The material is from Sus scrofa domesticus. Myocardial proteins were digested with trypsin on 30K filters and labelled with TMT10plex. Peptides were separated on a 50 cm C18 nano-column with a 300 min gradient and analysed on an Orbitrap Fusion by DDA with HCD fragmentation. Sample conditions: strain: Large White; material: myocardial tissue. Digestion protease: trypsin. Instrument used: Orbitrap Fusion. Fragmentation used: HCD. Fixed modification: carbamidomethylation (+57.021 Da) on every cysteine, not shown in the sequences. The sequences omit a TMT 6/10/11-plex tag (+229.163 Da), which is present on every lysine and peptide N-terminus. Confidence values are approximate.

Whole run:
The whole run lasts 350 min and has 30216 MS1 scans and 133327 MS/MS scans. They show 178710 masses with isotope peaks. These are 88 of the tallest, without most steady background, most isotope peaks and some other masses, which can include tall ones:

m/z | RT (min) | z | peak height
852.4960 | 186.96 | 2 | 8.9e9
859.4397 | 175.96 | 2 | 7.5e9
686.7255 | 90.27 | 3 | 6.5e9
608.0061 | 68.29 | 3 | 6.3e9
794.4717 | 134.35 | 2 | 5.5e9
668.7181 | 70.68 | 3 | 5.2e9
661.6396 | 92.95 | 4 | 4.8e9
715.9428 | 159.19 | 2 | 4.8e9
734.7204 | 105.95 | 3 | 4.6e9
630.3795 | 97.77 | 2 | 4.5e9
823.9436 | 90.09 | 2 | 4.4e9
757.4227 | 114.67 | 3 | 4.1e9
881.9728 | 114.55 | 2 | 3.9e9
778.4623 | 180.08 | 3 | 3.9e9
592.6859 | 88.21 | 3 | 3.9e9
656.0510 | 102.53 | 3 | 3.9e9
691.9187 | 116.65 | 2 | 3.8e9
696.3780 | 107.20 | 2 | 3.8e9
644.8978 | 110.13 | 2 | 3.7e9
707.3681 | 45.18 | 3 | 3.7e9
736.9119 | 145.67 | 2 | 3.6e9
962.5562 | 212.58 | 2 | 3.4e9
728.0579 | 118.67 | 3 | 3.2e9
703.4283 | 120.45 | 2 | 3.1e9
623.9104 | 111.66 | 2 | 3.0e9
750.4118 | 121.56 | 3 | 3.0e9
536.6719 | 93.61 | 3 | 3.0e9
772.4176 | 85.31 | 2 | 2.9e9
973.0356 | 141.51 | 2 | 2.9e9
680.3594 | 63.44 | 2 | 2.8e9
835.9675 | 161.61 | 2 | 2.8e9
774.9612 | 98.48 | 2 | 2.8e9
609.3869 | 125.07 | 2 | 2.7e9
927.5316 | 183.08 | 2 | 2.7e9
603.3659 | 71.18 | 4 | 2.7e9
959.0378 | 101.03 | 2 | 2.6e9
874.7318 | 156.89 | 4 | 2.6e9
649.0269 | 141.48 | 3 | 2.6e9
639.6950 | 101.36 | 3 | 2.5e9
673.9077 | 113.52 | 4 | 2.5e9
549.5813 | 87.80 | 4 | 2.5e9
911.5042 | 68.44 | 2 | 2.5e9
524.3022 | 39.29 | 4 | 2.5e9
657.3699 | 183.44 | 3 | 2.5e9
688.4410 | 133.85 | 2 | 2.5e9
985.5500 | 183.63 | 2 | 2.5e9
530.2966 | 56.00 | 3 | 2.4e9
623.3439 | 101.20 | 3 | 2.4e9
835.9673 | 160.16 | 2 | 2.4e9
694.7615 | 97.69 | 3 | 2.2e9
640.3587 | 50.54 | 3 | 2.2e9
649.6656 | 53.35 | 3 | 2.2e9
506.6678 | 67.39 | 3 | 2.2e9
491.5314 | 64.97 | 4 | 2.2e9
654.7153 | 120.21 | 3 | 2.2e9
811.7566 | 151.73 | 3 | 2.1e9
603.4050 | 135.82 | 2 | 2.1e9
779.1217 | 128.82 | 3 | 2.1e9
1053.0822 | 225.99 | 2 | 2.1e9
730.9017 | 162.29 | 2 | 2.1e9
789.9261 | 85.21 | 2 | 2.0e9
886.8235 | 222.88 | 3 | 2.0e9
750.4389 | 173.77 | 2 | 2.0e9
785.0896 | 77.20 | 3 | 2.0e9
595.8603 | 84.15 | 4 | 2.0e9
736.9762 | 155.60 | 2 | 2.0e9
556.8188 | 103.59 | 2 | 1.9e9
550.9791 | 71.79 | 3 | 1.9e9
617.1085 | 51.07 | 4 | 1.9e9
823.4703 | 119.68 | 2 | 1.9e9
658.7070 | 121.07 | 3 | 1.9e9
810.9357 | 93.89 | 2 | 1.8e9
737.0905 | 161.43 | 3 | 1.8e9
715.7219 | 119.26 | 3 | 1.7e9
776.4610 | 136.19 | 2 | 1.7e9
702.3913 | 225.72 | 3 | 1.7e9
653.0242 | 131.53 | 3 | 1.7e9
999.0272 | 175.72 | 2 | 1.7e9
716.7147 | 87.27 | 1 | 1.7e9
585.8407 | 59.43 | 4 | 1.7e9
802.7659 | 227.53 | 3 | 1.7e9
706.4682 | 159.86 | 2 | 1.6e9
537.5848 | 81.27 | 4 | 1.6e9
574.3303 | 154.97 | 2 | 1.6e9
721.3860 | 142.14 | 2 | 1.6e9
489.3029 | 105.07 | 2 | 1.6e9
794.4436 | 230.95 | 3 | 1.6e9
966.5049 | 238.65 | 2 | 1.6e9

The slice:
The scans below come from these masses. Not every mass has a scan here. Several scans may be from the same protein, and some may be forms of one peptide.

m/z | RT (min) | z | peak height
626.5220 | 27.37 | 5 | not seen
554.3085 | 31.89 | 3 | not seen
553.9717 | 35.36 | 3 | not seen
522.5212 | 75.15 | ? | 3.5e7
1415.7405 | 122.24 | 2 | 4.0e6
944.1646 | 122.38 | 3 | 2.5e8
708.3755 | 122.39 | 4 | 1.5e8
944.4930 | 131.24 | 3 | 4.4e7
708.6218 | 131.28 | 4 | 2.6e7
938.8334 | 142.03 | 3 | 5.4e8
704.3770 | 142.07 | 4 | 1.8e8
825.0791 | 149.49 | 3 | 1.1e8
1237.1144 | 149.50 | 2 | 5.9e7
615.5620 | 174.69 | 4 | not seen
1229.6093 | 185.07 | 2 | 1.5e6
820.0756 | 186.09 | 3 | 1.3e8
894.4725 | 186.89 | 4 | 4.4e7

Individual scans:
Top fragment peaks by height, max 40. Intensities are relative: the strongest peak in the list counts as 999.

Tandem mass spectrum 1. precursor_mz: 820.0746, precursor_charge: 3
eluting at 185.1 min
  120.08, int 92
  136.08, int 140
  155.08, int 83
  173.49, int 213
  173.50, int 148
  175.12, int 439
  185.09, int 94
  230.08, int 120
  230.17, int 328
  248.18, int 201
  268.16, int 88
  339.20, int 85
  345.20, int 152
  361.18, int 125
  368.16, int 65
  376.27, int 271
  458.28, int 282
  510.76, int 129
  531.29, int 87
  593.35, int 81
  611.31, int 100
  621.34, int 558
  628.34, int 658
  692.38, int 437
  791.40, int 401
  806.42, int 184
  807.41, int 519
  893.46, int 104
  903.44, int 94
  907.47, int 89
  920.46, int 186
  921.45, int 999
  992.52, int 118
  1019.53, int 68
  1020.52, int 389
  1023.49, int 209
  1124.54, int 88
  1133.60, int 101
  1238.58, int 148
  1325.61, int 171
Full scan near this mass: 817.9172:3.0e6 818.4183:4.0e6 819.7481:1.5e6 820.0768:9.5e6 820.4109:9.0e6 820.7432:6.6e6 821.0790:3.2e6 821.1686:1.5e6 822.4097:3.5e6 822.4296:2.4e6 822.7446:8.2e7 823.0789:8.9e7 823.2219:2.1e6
Marked peaks:
y1 175.12
y3 361.18
y5 531.29
y6 628.34
y7 791.40
y9 1023.49
y10 1124.54
y12 1238.58
y13 1325.61
b1 345.20
b2 458.28
b3 621.34
b4 692.38
b5 807.41
b6 921.45
b7 1020.52
b8 1133.60
y6-NH3 611.31
b6-H2O 903.44
a3 593.35
a6 893.46
a7 992.52
internal PG 155.08
internal N[Deamidated]N 230.08
internal PGI 268.16
internal PGIA 339.20
immonium Y 136.08
tag ion 230.17
ID: DLYAN[Deamidated]NVLSGGTTMYPGIADR
Confidence in the match: 60%
Runners-up: DLYANN[Deamidated]VLSGGTTMYPGIADR (confidence 35%)
Localization is not certain.

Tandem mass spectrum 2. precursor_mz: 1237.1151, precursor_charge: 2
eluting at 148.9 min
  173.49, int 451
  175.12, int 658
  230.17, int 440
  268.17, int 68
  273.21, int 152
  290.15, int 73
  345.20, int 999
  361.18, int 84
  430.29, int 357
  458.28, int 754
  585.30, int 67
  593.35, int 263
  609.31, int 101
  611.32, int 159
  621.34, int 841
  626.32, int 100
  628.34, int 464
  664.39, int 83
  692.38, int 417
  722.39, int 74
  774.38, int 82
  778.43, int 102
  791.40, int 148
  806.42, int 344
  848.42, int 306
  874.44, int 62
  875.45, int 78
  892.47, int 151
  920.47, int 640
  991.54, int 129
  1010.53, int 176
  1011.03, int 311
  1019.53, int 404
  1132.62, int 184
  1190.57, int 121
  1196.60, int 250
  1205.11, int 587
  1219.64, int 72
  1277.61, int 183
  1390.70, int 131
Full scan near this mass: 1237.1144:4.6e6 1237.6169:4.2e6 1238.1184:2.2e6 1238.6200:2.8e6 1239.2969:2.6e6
Marked peaks:
y1 175.12
y2 290.15
y3 361.18
y6 628.34
y7 791.40
b1 345.20
b2 458.28
b3 621.34
b4 692.38
b5 806.42
b6 920.47
b7 1019.53
b8 1132.62
y6-NH3 611.32
y7-NH3 774.38
y8-CH4SO 874.44
y12-CH4SO 1190.57
y13-CH4SO 1277.61
y14-CH4SO 1390.70
a2 430.29
a3 593.35
a4 664.39
a5 778.43
a6 892.47
a7 991.54
p-CH4SO++ 1205.11
internal PGI 268.17
tag ion 230.17
ID: DLYANNVLSGGTTM[Oxidation]YPGIADR
Confidence in the match: 99%

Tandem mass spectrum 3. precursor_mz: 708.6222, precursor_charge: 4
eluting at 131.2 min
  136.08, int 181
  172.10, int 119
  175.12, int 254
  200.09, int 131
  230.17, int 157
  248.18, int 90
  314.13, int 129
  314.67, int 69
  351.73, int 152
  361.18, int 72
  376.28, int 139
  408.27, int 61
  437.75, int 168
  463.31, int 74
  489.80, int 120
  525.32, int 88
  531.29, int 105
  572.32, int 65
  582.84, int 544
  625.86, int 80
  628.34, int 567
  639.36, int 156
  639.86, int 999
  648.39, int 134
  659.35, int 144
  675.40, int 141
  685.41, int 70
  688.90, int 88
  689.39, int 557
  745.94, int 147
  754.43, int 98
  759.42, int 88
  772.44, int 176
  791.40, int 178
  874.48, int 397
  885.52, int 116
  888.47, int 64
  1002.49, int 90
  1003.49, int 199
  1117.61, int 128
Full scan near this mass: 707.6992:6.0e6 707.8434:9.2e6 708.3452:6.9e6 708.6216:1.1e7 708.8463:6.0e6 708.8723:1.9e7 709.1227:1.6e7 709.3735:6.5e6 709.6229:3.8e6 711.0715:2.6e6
Compared with scan 2, the neutral mass is about 358.24 Da heavier. Shared peaks include that scan's y1, y3, y6 and y7.
Marked peaks:
y1 175.12
y3 361.18
y5 531.29
y6 628.34
y6++ 314.67
y7 791.40
b2++ 351.73
b3++ 408.27
b4++ 489.80
b5++ 525.32
b6++ 582.84
b7++ 639.86
b8++ 689.39
b9++ 745.94
immonium Y 136.08
tag ion 230.17
ID: KDLYAN[Deamidated]NVLSGGTTM[Oxidation]YPGIADR
Confidence in the match: 95%

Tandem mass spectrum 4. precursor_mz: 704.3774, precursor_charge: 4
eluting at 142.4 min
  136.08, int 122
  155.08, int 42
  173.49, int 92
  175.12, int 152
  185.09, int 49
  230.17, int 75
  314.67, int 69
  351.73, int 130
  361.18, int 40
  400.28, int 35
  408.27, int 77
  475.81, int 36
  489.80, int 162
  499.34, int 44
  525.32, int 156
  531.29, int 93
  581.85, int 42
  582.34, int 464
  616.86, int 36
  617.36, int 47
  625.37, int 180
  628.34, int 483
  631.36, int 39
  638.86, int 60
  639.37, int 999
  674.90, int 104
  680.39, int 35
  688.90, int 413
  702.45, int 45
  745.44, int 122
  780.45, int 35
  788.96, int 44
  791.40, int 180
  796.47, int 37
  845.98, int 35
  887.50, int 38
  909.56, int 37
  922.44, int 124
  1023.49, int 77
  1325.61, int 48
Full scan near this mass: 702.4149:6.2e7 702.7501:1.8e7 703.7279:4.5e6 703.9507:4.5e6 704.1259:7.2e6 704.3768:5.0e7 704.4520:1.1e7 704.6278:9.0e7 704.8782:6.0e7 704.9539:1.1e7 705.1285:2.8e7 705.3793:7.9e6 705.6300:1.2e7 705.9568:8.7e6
Compared with scan 3, this peptide measures about 16.98 Da lighter. The peaks in common include that scan's b4++, b5++, y1, y3, y5, y6, y6++ and y7.
Marked peaks:
y1 175.12
y3 361.18
y5 531.29
y6 628.34
y6++ 314.67
y7 791.40
y8 922.44
y9 1023.49
y13 1325.61
b2 702.45
b2++ 351.73
b3++ 408.27
b4++ 489.80
b5++ 525.32
b6++ 582.34
b7++ 639.37
b8++ 688.90
b9++ 745.44
b10++ 788.96
b12++ 845.98
b8-NH3++ 680.39
b10-NH3++ 780.45
b13-H2O++ 887.50
internal PG 155.08
immonium Y 136.08
tag ion 230.17
ID: KDLYANNVLSGGTTMYPGIADR
Confidence in the match: 99%

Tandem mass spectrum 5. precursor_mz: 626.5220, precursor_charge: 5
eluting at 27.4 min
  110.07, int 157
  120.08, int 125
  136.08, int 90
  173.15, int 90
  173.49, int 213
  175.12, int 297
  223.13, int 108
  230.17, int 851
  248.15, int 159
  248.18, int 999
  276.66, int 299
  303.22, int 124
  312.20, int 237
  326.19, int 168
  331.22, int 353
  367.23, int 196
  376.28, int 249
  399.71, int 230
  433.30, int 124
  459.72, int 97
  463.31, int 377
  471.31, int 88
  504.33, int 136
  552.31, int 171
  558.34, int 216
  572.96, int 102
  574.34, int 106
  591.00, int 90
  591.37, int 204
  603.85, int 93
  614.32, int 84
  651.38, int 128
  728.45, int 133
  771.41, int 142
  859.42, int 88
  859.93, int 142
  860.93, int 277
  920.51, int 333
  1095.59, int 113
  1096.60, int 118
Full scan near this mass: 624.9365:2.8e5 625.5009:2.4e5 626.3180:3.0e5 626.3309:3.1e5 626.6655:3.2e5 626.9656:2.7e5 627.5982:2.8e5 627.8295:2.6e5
Marked peaks:
y1 376.28
y2 463.31
y3 591.37
b1 367.23
b2++ 248.15
b3 552.31
b3++ 276.66
b4 651.38
b4++ 326.19
y3-NH3 574.34
immonium H 110.07
immonium Y 136.08
tag ion 230.17
ID: HQGVMIGMGQKDCYVGDEAQSK picked at isotope +3
Confidence in the match: 80%
Runners-up: HQGVM[Oxidation]VGMGQKDCYVGDEAQSK picked at isotope +1 (confidence 5%)
The fragments do not clearly separate these candidates.

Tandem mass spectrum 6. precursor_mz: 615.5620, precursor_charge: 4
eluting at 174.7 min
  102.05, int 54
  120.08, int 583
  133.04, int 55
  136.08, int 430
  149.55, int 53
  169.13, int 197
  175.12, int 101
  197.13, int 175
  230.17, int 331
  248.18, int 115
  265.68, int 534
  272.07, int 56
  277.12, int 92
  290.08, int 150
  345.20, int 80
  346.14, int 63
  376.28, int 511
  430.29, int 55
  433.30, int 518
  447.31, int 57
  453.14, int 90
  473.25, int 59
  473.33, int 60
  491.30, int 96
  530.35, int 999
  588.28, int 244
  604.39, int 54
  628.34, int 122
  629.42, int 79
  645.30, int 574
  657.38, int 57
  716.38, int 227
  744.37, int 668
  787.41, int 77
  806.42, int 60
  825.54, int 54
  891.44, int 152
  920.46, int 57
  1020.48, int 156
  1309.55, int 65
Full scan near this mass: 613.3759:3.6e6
Marked peaks:
y1 175.12
y6 628.34
b1 345.20
b5 806.42
b6 920.46
a2 430.29
immonium Y 136.08
tag ion 230.17
ID: DLYANNVLSGGTTMYPGIADR picked at isotope +2
Confidence in the match: 50%

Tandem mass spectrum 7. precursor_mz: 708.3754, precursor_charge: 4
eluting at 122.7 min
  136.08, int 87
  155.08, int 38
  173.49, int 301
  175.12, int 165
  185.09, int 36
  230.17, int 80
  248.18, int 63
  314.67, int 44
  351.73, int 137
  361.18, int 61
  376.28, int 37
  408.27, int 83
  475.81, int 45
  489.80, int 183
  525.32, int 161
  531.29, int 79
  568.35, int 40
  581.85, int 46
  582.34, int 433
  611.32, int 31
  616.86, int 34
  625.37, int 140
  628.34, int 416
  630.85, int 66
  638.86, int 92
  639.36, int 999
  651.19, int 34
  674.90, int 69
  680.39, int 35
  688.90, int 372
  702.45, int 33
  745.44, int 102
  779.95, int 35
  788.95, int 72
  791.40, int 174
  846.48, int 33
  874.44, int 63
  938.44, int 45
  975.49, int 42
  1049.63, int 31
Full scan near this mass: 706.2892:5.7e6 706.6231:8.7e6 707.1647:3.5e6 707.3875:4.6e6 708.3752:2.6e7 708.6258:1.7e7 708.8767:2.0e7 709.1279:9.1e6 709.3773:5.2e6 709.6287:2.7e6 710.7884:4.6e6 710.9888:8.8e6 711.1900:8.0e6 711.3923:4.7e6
Relative to scan 3, the neutral mass is about 0.99 Da lighter. The peaks in common include scan 3's b4++, b5++, y1, y3, y5, y6, y6++ and y7. Moved by the same mass, divided by the ion's charge: scan 3's b6++ to 582.34, b7++ to 639.36, b8++ to 688.90, b9++ to 745.44.
Marked peaks:
y1 175.12
y3 361.18
y5 531.29
y6 628.34
y6++ 314.67
y7 791.40
y8 938.44
b2 702.45
b2++ 351.73
b3++ 408.27
b4++ 489.80
b5 1049.63
b5++ 525.32
b6++ 582.34
b7++ 639.36
b8++ 688.90
b9++ 745.44
b10++ 788.95
y6-NH3 611.32
y8-CH4SO 874.44
y9-CH4SO 975.49
b7-NH3++ 630.85
b8-NH3++ 680.39
b10-H2O++ 779.95
internal PG 155.08
immonium Y 136.08
tag ion 230.17
ID: KDLYANNVLSGGTTM[Oxidation]YPGIADR
Confidence in the match: 99%

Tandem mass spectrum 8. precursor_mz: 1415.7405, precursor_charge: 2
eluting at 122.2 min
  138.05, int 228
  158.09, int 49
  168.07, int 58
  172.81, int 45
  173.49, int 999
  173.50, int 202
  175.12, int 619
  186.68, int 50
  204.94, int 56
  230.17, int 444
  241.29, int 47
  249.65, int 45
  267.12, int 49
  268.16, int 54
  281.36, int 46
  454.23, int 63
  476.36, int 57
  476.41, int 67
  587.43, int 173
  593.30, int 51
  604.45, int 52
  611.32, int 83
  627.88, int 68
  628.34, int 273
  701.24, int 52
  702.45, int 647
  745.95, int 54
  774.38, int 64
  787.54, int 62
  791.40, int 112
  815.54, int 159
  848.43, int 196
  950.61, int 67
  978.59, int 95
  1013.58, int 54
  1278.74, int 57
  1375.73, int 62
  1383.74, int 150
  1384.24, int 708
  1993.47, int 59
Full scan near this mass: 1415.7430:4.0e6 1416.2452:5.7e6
The same neutral mass as scan 7, in a different charge state and at about the same time. Recurring here: scan 7's b2, y1, y6 and y7.
Marked peaks:
y1 175.12
y6 628.34
y7 791.40
b1 587.43
b2 702.45
b3 815.54
b4 978.59
y1-NH3 158.09
y6-NH3 611.32
y7-NH3 774.38
a3 787.54
a4 950.61
p-CH4SO++ 1383.74
internal PGI 268.16
internal PGIAD 454.23
tag ion 230.17
ID: KDLYANNVLSGGTTM[Oxidation]YPGIADR
Confidence in the match: 90%

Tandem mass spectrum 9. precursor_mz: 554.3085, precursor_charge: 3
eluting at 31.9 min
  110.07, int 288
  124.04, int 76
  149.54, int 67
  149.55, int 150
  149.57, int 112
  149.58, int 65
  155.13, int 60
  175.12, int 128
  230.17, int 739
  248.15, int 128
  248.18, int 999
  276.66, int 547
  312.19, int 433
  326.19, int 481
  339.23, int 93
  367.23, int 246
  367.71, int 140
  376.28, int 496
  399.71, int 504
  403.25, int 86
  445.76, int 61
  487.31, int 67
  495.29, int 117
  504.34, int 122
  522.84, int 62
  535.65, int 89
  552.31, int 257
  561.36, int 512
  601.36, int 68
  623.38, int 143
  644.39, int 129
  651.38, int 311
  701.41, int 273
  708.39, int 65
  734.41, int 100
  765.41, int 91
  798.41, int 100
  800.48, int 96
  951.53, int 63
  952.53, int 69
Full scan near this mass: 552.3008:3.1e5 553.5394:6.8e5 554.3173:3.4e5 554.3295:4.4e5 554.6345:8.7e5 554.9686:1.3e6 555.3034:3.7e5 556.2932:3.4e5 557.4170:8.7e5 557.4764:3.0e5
Marked peaks:
y1 376.28
y2 504.34
y3 561.36
y4 708.39
y5 765.41
b1 367.23
b2 495.29
b2++ 248.15
b3 552.31
b3++ 276.66
b4 651.38
b4++ 326.19
y2-NH3 487.31
y4-CH4SO 644.39
y5-CH4SO 701.41
a1 339.23
a4 623.38
immonium H 110.07
tag ion 230.17
ID: HQGVMIGM[Oxidation]GQK picked at isotope +1
Confidence in the match: 60%
Runners-up: HQGVM[Oxidation]IGMGQK picked at isotope +1 (confidence 40%)
Localization is not certain.

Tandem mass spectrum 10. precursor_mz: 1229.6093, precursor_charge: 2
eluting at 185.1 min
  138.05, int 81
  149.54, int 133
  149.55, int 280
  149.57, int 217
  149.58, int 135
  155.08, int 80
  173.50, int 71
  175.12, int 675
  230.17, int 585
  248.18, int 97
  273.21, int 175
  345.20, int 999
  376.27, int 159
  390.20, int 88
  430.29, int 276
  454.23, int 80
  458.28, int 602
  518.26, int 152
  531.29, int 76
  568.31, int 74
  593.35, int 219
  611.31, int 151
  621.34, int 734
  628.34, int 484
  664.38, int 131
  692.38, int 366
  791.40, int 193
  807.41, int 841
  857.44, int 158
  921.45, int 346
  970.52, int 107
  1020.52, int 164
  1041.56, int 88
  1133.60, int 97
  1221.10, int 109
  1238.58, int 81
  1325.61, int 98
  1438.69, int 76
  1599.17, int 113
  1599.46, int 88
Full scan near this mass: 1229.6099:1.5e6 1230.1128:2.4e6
Relative to scan 2, the neutral mass is about 15.01 Da lighter. The peaks in common include that scan's b1, b2, b3, b4, y1, y6 and y7.
Marked peaks:
y1 175.12
y5 531.29
y6 628.34
y7 791.40
y12 1238.58
y13 1325.61
y14 1438.69
b1 345.20
b2 458.28
b3 621.34
b4 692.38
b5 807.41
b6 921.45
b7 1020.52
b8 1133.60
y6-NH3 611.31
a2 430.29
a3 593.35
a4 664.38
p-NH3++ 1221.10
internal PG 155.08
internal PGIAD 454.23
tag ion 230.17
ID: DLYAN[Deamidated]NVLSGGTTMYPGIADR
Confidence in the match: 98%

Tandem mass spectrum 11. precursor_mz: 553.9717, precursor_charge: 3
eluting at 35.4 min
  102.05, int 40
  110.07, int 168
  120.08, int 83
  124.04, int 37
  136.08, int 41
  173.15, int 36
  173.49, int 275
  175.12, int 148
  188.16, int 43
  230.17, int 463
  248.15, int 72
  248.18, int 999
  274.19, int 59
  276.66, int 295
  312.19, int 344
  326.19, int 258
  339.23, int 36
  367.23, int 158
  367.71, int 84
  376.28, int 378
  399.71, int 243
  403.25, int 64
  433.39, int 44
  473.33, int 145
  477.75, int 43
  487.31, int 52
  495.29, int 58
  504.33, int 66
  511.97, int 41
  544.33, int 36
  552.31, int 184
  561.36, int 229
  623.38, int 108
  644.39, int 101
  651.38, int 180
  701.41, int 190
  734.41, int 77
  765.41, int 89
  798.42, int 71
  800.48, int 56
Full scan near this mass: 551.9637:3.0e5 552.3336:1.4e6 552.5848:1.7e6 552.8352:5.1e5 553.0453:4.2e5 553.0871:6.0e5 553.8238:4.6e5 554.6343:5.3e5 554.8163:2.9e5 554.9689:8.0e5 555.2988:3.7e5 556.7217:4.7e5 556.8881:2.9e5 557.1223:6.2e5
Marked peaks:
y1 376.28
y2 504.33
y3 561.36
b1 367.23
b2 495.29
b2++ 248.15
b3 552.31
b3++ 276.66
b4 651.38
b4++ 326.19
b5 798.42
b5++ 399.71
y2-NH3 487.31
y3-NH3 544.33
b5-CH4SO 734.41
a1 339.23
a4 623.38
immonium H 110.07
tag ion 230.17
ID: HQGVM[Oxidation]IGMGQK
Confidence in the match: 90%
Runners-up: HQGVMIGM[Oxidation]GQK (confidence 10%)
Localization is not certain.

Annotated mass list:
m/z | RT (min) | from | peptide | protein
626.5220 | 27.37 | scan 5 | HQGVMIGMGQKDCYVGDEAQSK picked at isotope +3 (uncertain) | a variant or close relative of ACTA1, if the peptide is right
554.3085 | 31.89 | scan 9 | HQGVMIGM[Oxidation]GQK picked at isotope +1 (site uncertain) | a variant or close relative of ACTA1
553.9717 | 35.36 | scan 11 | HQGVM[Oxidation]IGMGQK (site uncertain) | a variant or close relative of ACTA1
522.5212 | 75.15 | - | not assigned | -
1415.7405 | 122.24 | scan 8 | KDLYANNVLSGGTTM[Oxidation]YPGIADR | a variant or close relative of ACTA1
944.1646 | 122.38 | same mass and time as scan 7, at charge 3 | KDLYANNVLSGGTTM[Oxidation]YPGIADR | a variant or close relative of ACTA1
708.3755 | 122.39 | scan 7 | KDLYANNVLSGGTTM[Oxidation]YPGIADR | a variant or close relative of ACTA1
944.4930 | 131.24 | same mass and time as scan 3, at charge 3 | KDLYAN[Deamidated]NVLSGGTTM[Oxidation]YPGIADR | a variant or close relative of ACTA1
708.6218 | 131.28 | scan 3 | KDLYAN[Deamidated]NVLSGGTTM[Oxidation]YPGIADR | a variant or close relative of ACTA1
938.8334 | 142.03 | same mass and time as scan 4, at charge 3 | KDLYANNVLSGGTTMYPGIADR | a variant or close relative of ACTA1
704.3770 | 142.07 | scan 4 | KDLYANNVLSGGTTMYPGIADR | a variant or close relative of ACTA1
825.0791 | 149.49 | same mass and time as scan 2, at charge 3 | DLYANNVLSGGTTM[Oxidation]YPGIADR | a variant or close relative of ACTA1
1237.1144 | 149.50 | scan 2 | DLYANNVLSGGTTM[Oxidation]YPGIADR | a variant or close relative of ACTA1
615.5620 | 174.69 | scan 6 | DLYANNVLSGGTTMYPGIADR picked at isotope +2 (uncertain) | a variant or close relative of ACTA1, if the peptide is right
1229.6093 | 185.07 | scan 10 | DLYAN[Deamidated]NVLSGGTTMYPGIADR | a variant or close relative of ACTA1
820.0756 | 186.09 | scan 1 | DLYAN[Deamidated]NVLSGGTTMYPGIADR (site uncertain) | a variant or close relative of ACTA1
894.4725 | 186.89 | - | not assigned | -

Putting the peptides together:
- Scans 1, 2, 3, 4, 7, 8, 9, 10 and 11: 3 peptides of Actin, alpha skeletal muscle (ACTA1, P68137) or of its close relatives. Scans 5 and 6 may belong here too.